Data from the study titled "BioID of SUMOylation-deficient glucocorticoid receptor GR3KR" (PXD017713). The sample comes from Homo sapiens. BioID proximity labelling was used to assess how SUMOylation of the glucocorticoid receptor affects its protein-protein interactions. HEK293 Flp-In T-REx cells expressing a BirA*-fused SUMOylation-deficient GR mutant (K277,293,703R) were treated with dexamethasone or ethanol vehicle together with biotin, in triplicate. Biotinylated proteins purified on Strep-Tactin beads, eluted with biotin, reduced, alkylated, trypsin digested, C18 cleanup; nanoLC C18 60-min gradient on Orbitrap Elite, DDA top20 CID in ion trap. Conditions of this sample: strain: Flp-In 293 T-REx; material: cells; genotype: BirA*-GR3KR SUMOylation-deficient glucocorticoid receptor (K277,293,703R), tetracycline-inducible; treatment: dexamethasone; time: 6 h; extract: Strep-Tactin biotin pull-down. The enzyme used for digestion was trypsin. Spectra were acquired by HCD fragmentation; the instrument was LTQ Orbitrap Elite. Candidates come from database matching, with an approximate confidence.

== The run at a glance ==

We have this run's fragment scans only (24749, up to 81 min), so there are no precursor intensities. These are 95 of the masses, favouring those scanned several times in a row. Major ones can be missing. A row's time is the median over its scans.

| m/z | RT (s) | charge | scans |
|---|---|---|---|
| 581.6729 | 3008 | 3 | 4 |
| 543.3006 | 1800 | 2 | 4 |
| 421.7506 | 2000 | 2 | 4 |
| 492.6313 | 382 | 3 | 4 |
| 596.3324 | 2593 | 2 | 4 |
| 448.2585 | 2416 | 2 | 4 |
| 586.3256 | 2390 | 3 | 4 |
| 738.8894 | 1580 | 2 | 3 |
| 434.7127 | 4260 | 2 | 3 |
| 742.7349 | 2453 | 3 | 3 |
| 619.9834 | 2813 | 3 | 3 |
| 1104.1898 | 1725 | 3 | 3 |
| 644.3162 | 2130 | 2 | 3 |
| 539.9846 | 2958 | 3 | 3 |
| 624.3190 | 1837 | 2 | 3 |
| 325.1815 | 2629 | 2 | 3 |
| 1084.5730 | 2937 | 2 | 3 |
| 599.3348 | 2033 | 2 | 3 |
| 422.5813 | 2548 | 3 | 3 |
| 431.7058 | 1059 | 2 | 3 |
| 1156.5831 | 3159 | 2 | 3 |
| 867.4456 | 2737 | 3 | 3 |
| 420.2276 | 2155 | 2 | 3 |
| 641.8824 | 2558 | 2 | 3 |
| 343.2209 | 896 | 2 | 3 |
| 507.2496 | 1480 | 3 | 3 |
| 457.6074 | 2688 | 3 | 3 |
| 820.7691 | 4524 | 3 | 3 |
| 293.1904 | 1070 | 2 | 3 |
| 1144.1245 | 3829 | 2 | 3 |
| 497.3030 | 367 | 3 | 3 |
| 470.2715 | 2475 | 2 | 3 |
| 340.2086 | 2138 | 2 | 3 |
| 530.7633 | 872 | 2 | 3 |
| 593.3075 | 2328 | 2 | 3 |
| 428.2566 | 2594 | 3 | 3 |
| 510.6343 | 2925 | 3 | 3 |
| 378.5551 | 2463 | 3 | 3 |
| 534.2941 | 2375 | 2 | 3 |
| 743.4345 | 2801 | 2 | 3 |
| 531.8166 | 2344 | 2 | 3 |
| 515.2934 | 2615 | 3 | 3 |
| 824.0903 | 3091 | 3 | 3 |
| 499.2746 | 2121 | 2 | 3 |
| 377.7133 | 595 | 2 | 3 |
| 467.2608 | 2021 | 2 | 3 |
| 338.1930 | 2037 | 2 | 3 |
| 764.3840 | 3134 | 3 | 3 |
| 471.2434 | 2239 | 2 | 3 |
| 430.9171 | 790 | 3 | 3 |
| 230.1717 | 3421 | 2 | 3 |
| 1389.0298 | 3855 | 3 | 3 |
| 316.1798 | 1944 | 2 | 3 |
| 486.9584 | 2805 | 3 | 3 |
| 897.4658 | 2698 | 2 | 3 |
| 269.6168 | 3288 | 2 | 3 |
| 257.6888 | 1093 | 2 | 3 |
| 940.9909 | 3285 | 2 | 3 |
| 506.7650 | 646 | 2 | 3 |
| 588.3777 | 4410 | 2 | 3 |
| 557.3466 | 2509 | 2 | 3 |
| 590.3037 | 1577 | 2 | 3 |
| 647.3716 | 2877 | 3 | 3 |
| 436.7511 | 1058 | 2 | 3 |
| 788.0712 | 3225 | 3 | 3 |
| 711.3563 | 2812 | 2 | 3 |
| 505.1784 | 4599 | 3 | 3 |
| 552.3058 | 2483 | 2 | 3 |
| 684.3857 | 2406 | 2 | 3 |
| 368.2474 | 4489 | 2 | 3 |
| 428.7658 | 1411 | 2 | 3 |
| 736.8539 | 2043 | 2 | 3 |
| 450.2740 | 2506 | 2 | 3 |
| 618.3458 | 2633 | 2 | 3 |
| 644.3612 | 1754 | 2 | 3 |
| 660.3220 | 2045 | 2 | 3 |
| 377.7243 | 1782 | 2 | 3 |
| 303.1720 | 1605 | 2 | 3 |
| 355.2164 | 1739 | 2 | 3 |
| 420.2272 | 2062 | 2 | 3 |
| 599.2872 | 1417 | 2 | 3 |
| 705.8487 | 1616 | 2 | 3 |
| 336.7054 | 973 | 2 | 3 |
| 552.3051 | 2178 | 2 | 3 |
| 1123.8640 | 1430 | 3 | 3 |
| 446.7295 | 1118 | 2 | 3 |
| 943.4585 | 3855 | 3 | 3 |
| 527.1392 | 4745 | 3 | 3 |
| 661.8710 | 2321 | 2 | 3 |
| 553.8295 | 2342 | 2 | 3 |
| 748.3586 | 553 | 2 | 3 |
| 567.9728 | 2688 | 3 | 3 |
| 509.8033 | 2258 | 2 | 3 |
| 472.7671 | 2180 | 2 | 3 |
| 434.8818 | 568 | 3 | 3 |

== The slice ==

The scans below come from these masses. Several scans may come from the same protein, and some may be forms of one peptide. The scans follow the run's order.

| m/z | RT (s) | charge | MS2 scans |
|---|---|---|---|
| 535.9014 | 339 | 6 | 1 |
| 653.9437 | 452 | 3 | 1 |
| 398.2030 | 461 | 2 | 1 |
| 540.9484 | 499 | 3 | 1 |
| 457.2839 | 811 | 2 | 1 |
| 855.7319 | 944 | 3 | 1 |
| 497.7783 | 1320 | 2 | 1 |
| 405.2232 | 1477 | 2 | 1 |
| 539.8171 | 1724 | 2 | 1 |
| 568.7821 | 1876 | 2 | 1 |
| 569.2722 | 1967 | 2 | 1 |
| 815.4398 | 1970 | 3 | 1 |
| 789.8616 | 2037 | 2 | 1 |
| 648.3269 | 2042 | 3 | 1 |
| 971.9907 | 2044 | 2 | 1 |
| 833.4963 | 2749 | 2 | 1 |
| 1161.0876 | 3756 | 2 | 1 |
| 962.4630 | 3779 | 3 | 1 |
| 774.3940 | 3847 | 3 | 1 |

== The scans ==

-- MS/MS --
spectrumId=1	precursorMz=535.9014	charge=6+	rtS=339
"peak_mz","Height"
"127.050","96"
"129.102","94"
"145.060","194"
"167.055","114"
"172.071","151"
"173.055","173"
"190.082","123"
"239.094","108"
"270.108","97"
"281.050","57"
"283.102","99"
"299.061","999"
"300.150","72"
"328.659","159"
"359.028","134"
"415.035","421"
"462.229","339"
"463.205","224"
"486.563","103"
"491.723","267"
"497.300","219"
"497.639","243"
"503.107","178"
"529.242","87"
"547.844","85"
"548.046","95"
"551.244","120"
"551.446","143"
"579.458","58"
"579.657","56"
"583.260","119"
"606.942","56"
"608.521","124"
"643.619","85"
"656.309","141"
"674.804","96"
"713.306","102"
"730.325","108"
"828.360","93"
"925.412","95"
Peptide candidates:
  DGQGTAGGHGSGGGQRPGGGHGSGGGQGPGDGHGSGGGK, 0.60
Source protein: Insulin receptor substrate 4 (IRS4, O14654), if the peptide is right
Peaks accounted for: 462.229 [y6], 300.150 [y7^2], 656.309 [y8], 328.659 [y8^2], 828.360 [y10], 925.412 [y11], 463.205 [y11^2], 491.723 [y12^2], 713.306 [y18^2], 173.055 [b2], 129.102 [y1-18], 283.102 [b3-18], 730.325 [b17-18^2], 145.060 [a2], 172.071 [GGG internal], 270.108 [PGD internal]

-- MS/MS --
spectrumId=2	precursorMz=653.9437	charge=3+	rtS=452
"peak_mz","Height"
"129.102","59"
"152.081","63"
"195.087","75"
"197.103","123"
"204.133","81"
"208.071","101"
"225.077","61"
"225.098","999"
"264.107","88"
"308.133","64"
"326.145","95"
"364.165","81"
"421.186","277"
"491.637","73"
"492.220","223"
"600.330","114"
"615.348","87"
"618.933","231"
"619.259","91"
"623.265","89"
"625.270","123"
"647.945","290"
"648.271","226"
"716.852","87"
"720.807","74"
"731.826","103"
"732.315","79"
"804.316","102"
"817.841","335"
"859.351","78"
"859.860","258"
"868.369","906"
Peptide candidates:
  SHTGDRPYQC(+57.02)EHAGC(+57.02)GK, 0.90
Source protein: Zinc finger protein 143 (ZNF143, P52747)
Peaks accounted for: 204.133 [y2], 364.165 [y3], 421.186 [y4], 492.220 [y5], 817.841 [y14^2], 868.369 [y15^2], 225.098 [b2], 326.145 [b3], 129.102 [y1-18], 859.860 [y15-17^2], 308.133 [b3-18], 197.103 [a2], 647.945 [precursor-18^3], 648.271 [precursor-17^3]

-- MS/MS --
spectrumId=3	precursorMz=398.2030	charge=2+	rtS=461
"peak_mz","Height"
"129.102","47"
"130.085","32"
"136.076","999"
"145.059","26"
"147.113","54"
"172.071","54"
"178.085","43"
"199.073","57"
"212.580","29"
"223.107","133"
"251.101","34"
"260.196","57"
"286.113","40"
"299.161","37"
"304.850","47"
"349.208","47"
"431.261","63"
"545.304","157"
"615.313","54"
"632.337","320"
Peptide candidates:
  YSNGNIK, 0.99
Source protein: Glucocorticoid receptor (NR3C1, P04150)
Peaks accounted for: 147.113 [y1], 260.196 [y2], 431.261 [y4], 545.304 [y5], 632.337 [y6], 251.101 [b2], 129.102 [y1-18], 130.085 [y1-17], 615.313 [y6-17], 223.107 [a2], 172.071 [NG internal], 286.113 [NGN internal], 136.076 [imm Y]

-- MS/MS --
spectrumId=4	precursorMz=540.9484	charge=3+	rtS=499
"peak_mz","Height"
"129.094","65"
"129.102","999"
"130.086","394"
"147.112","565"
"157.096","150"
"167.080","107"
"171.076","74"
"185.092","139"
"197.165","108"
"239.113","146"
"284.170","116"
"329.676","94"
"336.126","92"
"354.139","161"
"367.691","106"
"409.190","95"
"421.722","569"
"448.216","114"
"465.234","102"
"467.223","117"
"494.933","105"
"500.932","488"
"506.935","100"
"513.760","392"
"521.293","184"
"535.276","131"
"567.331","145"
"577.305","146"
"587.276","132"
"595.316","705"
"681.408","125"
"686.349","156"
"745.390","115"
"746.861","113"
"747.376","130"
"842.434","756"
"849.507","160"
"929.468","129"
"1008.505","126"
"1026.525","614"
Peptide candidates:
  KIDTHPSPSHSSTVK, 0.99
Source protein: THO complex subunit 2 (THOC2, Q8NI27)
Peaks accounted for: 147.112 [y1], 521.293 [y5], 329.676 [y6^2], 745.390 [y7], 842.434 [y8], 421.722 [y8^2], 929.468 [y9], 465.234 [y9^2], 1026.525 [y10], 513.760 [y10^2], 746.861 [y14^2], 595.316 [b5], 129.102 [y1-18], 130.086 [y1-17], 1008.505 [y10-18], 577.305 [b5-18], 535.276 [precursor-17^3], 157.096 [PS-28 internal], 167.080 [PS-18 internal], 185.092 [PS internal], 239.113 [TH internal], 336.126 [DTH-18 internal], 354.139 [DTH internal], 467.223 [IDTH internal]

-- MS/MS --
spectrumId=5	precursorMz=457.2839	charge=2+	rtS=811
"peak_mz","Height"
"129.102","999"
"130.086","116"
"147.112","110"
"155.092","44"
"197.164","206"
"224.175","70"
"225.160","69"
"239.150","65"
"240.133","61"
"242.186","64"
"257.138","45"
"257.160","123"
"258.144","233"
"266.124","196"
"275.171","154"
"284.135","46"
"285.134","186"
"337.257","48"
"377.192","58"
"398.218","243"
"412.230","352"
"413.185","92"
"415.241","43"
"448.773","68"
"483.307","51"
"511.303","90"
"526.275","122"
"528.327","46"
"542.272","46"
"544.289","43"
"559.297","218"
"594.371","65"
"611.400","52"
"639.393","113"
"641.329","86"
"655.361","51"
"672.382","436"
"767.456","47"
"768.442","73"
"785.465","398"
Peptide candidates:
  KLLFHQK, 0.99
Source protein: Glucocorticoid receptor (NR3C1, P04150)
Peaks accounted for: 147.112 [y1], 275.171 [y2], 412.230 [y3], 559.297 [y4], 672.382 [y5], 785.465 [y6], 242.186 [b2], 639.393 [b5], 767.456 [b6], 129.102 [y1-18], 130.086 [y1-17], 257.160 [y2-18], 258.144 [y2-17], 542.272 [y4-17], 655.361 [y5-17], 768.442 [y6-17], 224.175 [b2-18], 225.160 [b2-17], 337.257 [b3-18], 611.400 [a5], 448.773 [precursor-17^2], 257.138 [FH-28 internal], 266.124 [HQ internal], 285.134 [FH internal], 398.218 [LFH internal], 511.303 [LLFH internal], 526.275 [LFHQ internal]

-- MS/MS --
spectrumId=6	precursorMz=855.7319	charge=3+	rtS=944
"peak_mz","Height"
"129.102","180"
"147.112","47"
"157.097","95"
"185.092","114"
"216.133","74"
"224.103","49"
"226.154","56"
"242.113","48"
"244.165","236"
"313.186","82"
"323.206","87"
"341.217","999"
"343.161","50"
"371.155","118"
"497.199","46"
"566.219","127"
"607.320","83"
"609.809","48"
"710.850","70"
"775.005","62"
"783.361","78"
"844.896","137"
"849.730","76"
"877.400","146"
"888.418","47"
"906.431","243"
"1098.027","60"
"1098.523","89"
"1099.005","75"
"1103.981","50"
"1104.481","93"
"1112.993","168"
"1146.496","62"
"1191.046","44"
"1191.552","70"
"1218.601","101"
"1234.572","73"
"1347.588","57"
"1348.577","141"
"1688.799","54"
Peptide candidates:
  PSGEGSFSKPGDGGSPSKPSDHEPPK, 0.90
Source protein: Insulin receptor substrate 4 (IRS4, O14654)
Peaks accounted for: 147.112 [y1], 244.165 [y2], 341.217 [y3], 607.320 [y5], 906.431 [y8], 1218.601 [y11], 609.809 [y11^2], 1688.799 [y17], 844.896 [y17^2], 1098.027 [y22^2], 1191.046 [y24^2], 1234.572 [y25^2], 185.092 [b2], 242.113 [b3], 371.155 [b4], 877.400 [b9], 1146.496 [b12], 1347.588 [b15], 1112.993 [b23^2], 129.102 [y1-18], 226.154 [y2-18], 323.206 [y3-18], 888.418 [y8-18], 224.103 [b3-18], 497.199 [b6-18], 1103.981 [b23-18^2], 1104.481 [b23-17^2], 157.097 [a2], 343.161 [a4], 849.730 [precursor-18^3], 216.133 [SK internal], 313.186 [SKP internal], 566.219 [PSDHE internal], 1098.523 [y22^2 isotope], 1191.552 [y24^2 isotope]

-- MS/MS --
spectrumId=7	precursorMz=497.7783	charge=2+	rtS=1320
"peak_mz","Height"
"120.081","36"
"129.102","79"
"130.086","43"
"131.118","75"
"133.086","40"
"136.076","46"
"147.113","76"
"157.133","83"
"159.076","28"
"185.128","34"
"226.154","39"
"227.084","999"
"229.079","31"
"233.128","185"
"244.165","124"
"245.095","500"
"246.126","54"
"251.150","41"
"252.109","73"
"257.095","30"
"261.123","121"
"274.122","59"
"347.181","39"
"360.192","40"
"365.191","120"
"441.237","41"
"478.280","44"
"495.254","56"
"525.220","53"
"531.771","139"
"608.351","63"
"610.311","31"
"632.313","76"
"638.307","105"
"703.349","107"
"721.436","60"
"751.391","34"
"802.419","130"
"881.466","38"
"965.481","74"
Peptide candidates:
  LC(+57.02)LHNLPK, 0.99
Source protein: RNA-binding protein 28 (RBM28, Q9NW13)
Peaks accounted for: 147.113 [y1], 244.165 [y2], 608.351 [y5], 721.436 [y6], 881.466 [y7], 441.237 [y7^2], 274.122 [b2], 638.307 [b5], 751.391 [b6], 129.102 [y1-18], 130.086 [y1-17], 226.154 [y2-18], 246.126 [a2], 610.311 [a5]

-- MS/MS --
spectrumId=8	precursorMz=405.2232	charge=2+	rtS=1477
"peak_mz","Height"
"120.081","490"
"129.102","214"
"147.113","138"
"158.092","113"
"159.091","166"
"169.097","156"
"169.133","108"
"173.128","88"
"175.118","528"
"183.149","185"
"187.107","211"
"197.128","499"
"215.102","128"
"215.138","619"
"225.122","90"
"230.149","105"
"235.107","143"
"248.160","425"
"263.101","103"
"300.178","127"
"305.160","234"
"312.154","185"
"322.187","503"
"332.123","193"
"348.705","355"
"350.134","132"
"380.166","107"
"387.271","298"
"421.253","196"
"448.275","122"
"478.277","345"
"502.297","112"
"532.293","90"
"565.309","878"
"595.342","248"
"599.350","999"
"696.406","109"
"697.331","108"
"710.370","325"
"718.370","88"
Peptide candidates:
  VDFSITK, 0.98
Source protein: Transformer-2 protein homolog beta (TRA2B, P62995)
Peaks accounted for: 147.113 [y1], 248.160 [y2], 448.275 [y4], 595.342 [y5], 710.370 [y6], 215.102 [b2], 129.102 [y1-18], 230.149 [y2-18], 187.107 [a2], 332.123 [DFS-18 internal], 350.134 [DFS internal], 120.081 [imm F]
Likely co-fragmented peptide: LPPDVLR, charge 2, m/z 405.25; its peaks: 175.118 [y1], 387.271 [y3], 502.297 [y4], 599.350 [y5], 696.406 [y6]

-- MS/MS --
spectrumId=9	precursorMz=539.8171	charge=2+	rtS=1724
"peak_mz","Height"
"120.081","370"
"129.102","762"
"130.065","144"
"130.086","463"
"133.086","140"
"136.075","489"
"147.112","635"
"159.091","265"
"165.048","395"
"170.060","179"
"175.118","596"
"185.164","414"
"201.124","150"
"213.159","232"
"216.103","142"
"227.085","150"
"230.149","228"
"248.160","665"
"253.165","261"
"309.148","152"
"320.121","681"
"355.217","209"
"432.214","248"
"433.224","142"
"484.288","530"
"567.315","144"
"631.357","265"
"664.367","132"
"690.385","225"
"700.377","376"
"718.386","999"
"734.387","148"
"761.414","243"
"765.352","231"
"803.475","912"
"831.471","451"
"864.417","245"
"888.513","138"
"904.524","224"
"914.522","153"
Compared with scan 8, this peptide measures about 269.19 Da heavier. Recurring here: scan 8's y1 and y2. Shifted by that mass: that scan's b2 to 484.288 (b4 here).
Peptide candidates:
  IRVDFSITK, 0.99
Source protein: Transformer-2 protein homolog beta (TRA2B, P62995)
Peaks accounted for: 147.112 [y1], 248.160 [y2], 484.288 [b4], 631.357 [b5], 718.386 [b6], 831.471 [b7], 129.102 [y1-18], 130.086 [y1-17], 230.149 [y2-18], 253.165 [b2-17], 700.377 [b6-18], 803.475 [a7], 120.081 [imm F]

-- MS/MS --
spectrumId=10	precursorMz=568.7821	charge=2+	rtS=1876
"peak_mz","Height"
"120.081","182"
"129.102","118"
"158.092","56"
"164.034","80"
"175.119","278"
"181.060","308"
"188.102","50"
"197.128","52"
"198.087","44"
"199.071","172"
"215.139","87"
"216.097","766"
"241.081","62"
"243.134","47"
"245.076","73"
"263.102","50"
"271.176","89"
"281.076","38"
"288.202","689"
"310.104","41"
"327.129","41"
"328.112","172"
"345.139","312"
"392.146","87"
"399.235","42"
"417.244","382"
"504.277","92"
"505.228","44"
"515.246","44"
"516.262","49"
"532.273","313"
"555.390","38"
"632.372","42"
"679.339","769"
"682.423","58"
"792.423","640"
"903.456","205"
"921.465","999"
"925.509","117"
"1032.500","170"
Peptide candidates:
  SQELFDEIR, 0.99
Source protein: Glucocorticoid receptor (NR3C1, P04150)
Peaks accounted for: 175.119 [y1], 288.202 [y2], 417.244 [y3], 532.273 [y4], 679.339 [y5], 792.423 [y6], 921.465 [y7], 216.097 [b2], 345.139 [b3], 158.092 [y1-17], 271.176 [y2-17], 399.235 [y3-18], 515.246 [y4-17], 903.456 [y7-18], 1032.500 [y8-17], 516.262 [y8-18^2], 198.087 [b2-18], 199.071 [b2-17], 327.129 [b3-18], 328.112 [b3-17], 188.102 [a2], 215.139 [EL-28 internal], 243.134 [EL internal], 245.076 [DE internal], 263.102 [FD internal], 392.146 [FDE internal], 505.228 [ELFD internal], 120.081 [imm F]

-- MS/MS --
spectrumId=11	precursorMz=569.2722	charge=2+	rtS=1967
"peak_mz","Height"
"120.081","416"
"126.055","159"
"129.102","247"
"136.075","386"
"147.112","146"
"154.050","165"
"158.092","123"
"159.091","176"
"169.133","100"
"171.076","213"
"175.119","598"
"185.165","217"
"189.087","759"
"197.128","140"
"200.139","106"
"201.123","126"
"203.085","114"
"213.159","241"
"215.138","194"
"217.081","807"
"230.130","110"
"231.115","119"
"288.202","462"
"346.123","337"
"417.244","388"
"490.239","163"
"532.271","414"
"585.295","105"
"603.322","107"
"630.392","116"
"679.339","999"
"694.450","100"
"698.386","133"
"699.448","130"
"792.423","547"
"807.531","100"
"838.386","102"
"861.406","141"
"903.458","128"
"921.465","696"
Relative to scan 10, the neutral mass is about 0.98 Da heavier. Recurring here: that scan's y1, y2, y3, y4, y5, y6 and y7. Moved by the same mass: that scan's b2 to 217.081, b3 to 346.123.
Peptide candidates:
  SQ(+0.98)ELFDEIR, 0.98
Source protein: Glucocorticoid receptor (NR3C1, P04150)
Peaks accounted for: 175.119 [y1], 288.202 [y2], 417.244 [y3], 532.271 [y4], 679.339 [y5], 792.423 [y6], 921.465 [y7], 217.081 [b2], 346.123 [b3], 158.092 [y1-17], 903.458 [y7-18], 189.087 [a2], 120.081 [imm F]

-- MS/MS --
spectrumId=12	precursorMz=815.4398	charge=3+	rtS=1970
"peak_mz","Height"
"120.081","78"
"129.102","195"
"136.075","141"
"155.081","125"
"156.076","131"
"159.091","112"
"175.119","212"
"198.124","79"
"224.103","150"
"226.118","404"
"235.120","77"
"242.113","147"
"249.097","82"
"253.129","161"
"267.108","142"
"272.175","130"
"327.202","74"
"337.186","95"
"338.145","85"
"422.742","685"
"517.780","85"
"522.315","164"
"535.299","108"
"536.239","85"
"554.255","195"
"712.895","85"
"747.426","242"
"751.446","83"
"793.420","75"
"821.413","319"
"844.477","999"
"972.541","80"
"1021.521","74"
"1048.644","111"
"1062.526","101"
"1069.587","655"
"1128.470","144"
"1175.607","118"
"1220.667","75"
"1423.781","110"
Peptide candidates:
  LSPGPSSQPGLPGSLPQPPQPLHR, 0.90
Source protein: Protein capicua homolog (CIC, Q96RK0)
Peaks accounted for: 175.119 [y1], 522.315 [y4], 747.426 [y6], 844.477 [y7], 422.742 [y7^2], 972.541 [y8], 1069.587 [y9], 535.299 [y9^2], 1423.781 [y13], 1021.521 [b11], 1175.607 [b13], 337.186 [b4-18], 155.081 [PG internal], 198.124 [QP-28 internal], 224.103 [SPG-18 internal], 226.118 [QP internal], 242.113 [SPG internal], 554.255 [PGPSSQ internal]

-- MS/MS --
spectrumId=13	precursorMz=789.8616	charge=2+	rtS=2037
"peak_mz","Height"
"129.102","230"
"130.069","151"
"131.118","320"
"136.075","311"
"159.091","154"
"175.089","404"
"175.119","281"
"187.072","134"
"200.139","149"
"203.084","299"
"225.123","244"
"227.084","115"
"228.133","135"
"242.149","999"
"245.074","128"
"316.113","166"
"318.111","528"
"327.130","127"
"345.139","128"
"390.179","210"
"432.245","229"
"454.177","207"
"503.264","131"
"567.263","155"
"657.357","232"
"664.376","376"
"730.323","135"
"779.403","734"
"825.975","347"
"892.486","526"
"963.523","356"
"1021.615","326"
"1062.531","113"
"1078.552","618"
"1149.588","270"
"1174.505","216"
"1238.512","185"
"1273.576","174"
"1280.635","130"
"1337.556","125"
Peptide candidates:
  LQVSYEEYLC(+57.02)M(+15.99)K, 0.90
Source protein: Glucocorticoid receptor (NR3C1, P04150)
Peaks accounted for: 454.177 [y3], 567.263 [y4], 730.323 [y5], 1238.512 [y9], 1337.556 [y10], 242.149 [b2], 129.102 [y1-18], 390.179 [y3-64], 503.264 [y4-64], 1174.505 [y9-64], 1273.576 [y10-64], 225.123 [b2-17], 136.075 [imm Y]

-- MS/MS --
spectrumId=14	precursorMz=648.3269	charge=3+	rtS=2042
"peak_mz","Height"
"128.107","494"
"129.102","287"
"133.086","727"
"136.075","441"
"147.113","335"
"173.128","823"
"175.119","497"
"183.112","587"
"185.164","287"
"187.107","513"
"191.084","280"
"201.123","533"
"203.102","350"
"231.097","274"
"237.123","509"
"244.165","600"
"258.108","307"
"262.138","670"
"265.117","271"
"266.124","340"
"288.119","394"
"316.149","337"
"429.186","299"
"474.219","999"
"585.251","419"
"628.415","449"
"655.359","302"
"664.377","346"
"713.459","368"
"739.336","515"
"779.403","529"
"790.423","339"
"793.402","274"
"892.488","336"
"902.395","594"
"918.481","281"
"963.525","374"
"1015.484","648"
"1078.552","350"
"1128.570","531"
Peptide candidates:
  VTEGLTDVILYHQPDDK, 0.99
Source protein: Heterogeneous nuclear ribonucleoprotein Q (SYNCRIP, O60506)
Peaks accounted for: 147.113 [y1], 262.138 [y2], 474.219 [y4], 739.336 [y6], 902.395 [y7], 1015.484 [y8], 1128.570 [y9], 201.123 [b2], 129.102 [y1-18], 585.251 [y5-17], 183.112 [b2-18], 173.128 [a2], 288.119 [TEG internal], 316.149 [TDV internal], 429.186 [YHQ internal], 136.075 [imm Y]
Likely co-fragmented peptide: M(+15.99)ADALDNYVIR, charge 2, m/z 648.81; its peaks: 175.119 [y1], 664.377 [y5], 779.403 [y6], 892.488 [y7], 963.525 [y8], 1078.552 [y9]

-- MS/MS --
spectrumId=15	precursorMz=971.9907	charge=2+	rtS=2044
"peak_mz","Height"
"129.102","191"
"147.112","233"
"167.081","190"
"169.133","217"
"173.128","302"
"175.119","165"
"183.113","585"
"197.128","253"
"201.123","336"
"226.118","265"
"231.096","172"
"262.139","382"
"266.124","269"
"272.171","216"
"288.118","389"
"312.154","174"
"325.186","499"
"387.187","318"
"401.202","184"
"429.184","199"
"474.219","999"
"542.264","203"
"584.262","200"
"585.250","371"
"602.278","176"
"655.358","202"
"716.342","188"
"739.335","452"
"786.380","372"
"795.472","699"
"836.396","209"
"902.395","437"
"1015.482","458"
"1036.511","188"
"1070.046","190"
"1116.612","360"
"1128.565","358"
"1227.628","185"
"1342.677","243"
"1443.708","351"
Same neutral mass as scan 14, in a different charge state and at about the same time. Shared peaks include scan 14's b2, y1, y2, y4, y6, y7, y8 and y9.
Peptide candidates:
  VTEGLTDVILYHQPDDK, 0.99
Source protein: Heterogeneous nuclear ribonucleoprotein Q (SYNCRIP, O60506)
Peaks accounted for: 147.112 [y1], 262.139 [y2], 474.219 [y4], 602.278 [y5], 739.335 [y6], 902.395 [y7], 1015.482 [y8], 1128.565 [y9], 1227.628 [y10], 1443.708 [y12], 201.123 [b2], 387.187 [b4], 716.342 [b7], 129.102 [y1-18], 584.262 [y5-18], 585.250 [y5-17], 183.113 [b2-18], 312.154 [b3-18], 173.128 [a2], 226.118 [QP internal], 231.096 [TE internal], 266.124 [HQ internal], 288.118 [TEG internal], 401.202 [TEGL internal], 429.184 [YHQ internal]

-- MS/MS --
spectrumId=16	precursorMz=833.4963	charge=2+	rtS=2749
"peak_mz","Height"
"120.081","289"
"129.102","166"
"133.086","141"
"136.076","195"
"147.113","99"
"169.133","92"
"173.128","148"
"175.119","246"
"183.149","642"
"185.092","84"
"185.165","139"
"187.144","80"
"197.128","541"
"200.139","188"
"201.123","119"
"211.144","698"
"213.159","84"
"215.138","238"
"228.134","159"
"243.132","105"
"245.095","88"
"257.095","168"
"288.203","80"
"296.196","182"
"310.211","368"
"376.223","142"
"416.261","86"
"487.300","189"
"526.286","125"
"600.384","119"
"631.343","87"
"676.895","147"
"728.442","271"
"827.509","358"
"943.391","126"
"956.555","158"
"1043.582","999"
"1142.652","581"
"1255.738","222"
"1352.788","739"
Peptide candidates:
  ITVPLVSEVQIAQLR, 0.99
Source protein: Extended synaptotagmin-2 (ESYT2, A0FGR8)
Peaks accounted for: 175.119 [y1], 288.203 [y2], 416.261 [y3], 487.300 [y4], 600.384 [y5], 728.442 [y6], 827.509 [y7], 956.555 [y8], 1043.582 [y9], 1142.652 [y10], 1255.738 [y11], 1352.788 [y12], 676.895 [y12^2], 215.138 [b2], 197.128 [b2-18], 296.196 [b3-18], 187.144 [a2], 173.128 [TV-28 internal], 183.149 [PL-28 internal], 185.165 [LV-28 internal], 200.139 [VQ-28 internal], 201.123 [TV internal], 211.144 [PL internal], 213.159 [LV internal], 228.134 [VQ internal], 310.211 [VPL internal], 526.286 [PLVSE internal]

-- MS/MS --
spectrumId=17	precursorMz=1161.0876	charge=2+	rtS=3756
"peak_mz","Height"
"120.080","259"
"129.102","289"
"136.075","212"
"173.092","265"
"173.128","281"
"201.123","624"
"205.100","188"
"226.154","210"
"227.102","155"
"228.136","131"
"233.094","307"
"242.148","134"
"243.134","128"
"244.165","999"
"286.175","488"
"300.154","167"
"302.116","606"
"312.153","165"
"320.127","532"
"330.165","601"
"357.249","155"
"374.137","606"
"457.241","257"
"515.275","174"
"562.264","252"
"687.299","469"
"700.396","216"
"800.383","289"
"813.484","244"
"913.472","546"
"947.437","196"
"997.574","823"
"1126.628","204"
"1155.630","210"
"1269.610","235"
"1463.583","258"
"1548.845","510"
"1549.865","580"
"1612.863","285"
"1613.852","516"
Peptide candidates:
  TMSIEFPEM(+15.99)LAEIITNQIPK, 0.90
Source protein: Glucocorticoid receptor (NR3C1, P04150)
Peaks accounted for: 244.165 [y2], 357.249 [y3], 700.396 [y6], 813.484 [y7], 1126.628 [y10], 1612.863 [y14], 233.094 [b2], 320.127 [b3], 129.102 [y1-18], 226.154 [y2-18], 302.116 [b3-18], 205.100 [a2], 312.153 [SIE-18 internal], 330.165 [SIE internal], 374.137 [PEM(+15.99) internal], 457.241 [ITNQ internal], 687.299 [PEM(+15.99)LAE internal], 120.080 [imm F]

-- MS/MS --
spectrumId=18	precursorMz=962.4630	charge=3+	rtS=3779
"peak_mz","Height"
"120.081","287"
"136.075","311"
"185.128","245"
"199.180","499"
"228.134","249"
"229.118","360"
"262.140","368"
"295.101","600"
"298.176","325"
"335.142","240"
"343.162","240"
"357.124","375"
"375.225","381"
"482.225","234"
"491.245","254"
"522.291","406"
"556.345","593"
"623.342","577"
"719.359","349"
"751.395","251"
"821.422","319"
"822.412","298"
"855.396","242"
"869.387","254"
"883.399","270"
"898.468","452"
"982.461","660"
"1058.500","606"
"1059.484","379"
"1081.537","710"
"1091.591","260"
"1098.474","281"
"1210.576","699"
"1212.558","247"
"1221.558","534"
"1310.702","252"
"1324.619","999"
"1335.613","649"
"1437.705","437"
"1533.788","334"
Peptide candidates:
  LLDSMH(+57.02)EVVENLLNYC(+57.02)FQTFLDK, 0.50
  (+57.02)-LLDSMHEVVENLLNYC(+57.02)FQTFLDK, 0.10
  LLDSM(+57.02)HEVVENLLNYC(+57.02)FQTFLDK, 0.05
  LLDSMHE(+57.02)VVENLLNYC(+57.02)FQTFLDK, 0.05
These differ only in where the modification sits.
Source protein: Glucocorticoid receptor (NR3C1, P04150), if the peptide is right
Peaks accounted for, assuming the first: 262.140 [y2], 375.225 [y3], 522.291 [y4], 623.342 [y5], 751.395 [y6], 898.468 [y7], 1058.500 [y8], 1221.558 [y9], 1335.613 [y10], 883.399 [b7], 982.461 [b8], 1081.537 [b9], 1210.576 [b10], 1324.619 [b11], 1437.705 [b12], 719.359 [b12^2], 1059.484 [b17-17^2], 199.180 [a2], 228.134 [NL internal], 229.118 [LD internal], 343.162 [VEN internal], 120.081 [imm F], 136.075 [imm Y]

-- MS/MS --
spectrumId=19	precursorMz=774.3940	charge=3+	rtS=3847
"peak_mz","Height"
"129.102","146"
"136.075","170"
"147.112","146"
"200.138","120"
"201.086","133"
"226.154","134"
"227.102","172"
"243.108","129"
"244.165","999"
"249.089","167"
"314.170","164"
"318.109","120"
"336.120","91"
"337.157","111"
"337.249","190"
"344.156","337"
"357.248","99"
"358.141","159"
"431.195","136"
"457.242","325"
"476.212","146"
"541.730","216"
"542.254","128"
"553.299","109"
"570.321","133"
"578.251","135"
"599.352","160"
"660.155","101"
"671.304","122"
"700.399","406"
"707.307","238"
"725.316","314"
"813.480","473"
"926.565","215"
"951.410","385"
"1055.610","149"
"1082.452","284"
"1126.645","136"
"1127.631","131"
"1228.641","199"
The same neutral mass as scan 17, in a different charge state, but 2 min later. A modification may sit on another residue here, which would move the fragments between the two sites. Recurring here: that scan's y2, y3, y6, y7 and y10.
Peptide candidates:
  TM(+15.99)SIEFPEMLAEIITNQIPK, 0.99
Source protein: Glucocorticoid receptor (NR3C1, P04150)
Peaks accounted for: 147.112 [y1], 244.165 [y2], 357.248 [y3], 599.352 [y5], 700.399 [y6], 813.480 [y7], 926.565 [y8], 1055.610 [y9], 1126.645 [y10], 249.089 [b2], 336.120 [b3], 578.251 [b5], 725.316 [b6], 951.410 [b8], 1082.452 [b9], 129.102 [y1-18], 226.154 [y2-18], 318.109 [b3-18], 431.195 [b4-18], 707.307 [b6-18], 201.086 [AE internal], 227.102 [PE internal], 243.108 [NQ internal], 314.170 [LAE internal], 344.156 [TNQ internal], 358.141 [PEM internal], 457.242 [ITNQ internal], 671.304 [PEMLAE internal]

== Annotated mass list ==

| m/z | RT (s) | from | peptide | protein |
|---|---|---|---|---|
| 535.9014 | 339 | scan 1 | DGQGTAGGHGSGGGQRPGGGHGSGGGQGPGDGHGSGGGK (uncertain) | IRS4, if the peptide is right |
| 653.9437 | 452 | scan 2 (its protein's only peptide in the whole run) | SHTGDRPYQC(+57.02)EHAGC(+57.02)GK | ZNF143 (rests on one peptide) |
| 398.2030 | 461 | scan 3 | YSNGNIK | NR3C1 |
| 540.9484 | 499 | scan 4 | KIDTHPSPSHSSTVK | THOC2 |
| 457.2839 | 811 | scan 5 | KLLFHQK | NR3C1 |
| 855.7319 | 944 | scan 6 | PSGEGSFSKPGDGGSPSKPSDHEPPK | IRS4 |
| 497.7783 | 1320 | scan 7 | LC(+57.02)LHNLPK | RBM28 |
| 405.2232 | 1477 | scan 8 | VDFSITK | TRA2B |
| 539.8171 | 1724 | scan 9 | IRVDFSITK | TRA2B |
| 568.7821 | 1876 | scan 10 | SQELFDEIR | NR3C1 |
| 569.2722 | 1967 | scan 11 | SQ(+0.98)ELFDEIR | NR3C1 |
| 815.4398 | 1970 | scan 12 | LSPGPSSQPGLPGSLPQPPQPLHR | CIC |
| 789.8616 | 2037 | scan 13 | LQVSYEEYLC(+57.02)M(+15.99)K | NR3C1 |
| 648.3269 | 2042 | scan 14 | VTEGLTDVILYHQPDDK | SYNCRIP |
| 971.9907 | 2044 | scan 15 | VTEGLTDVILYHQPDDK | SYNCRIP |
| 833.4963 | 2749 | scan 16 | ITVPLVSEVQIAQLR | ESYT2 |
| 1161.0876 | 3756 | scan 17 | TMSIEFPEM(+15.99)LAEIITNQIPK | NR3C1 |
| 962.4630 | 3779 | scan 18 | LLDSMH(+57.02)EVVENLLNYC(+57.02)FQTFLDK (only a guess) | NR3C1, if the peptide is right |
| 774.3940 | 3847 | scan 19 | TM(+15.99)SIEFPEMLAEIITNQIPK | NR3C1 |

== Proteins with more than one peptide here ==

- Scans 3, 5, 10, 11, 13, 17 and 19: 5 peptides of Glucocorticoid receptor (NR3C1, P04150). These scans cover residues 656-667, 682-690 and 744-777 of its 777 residues. Scan 18 may belong here too.
- Scans 8 and 9: 2 peptides of Transformer-2 protein homolog beta (TRA2B, P62995). These scans cover residues 189-197 of its 288 residues.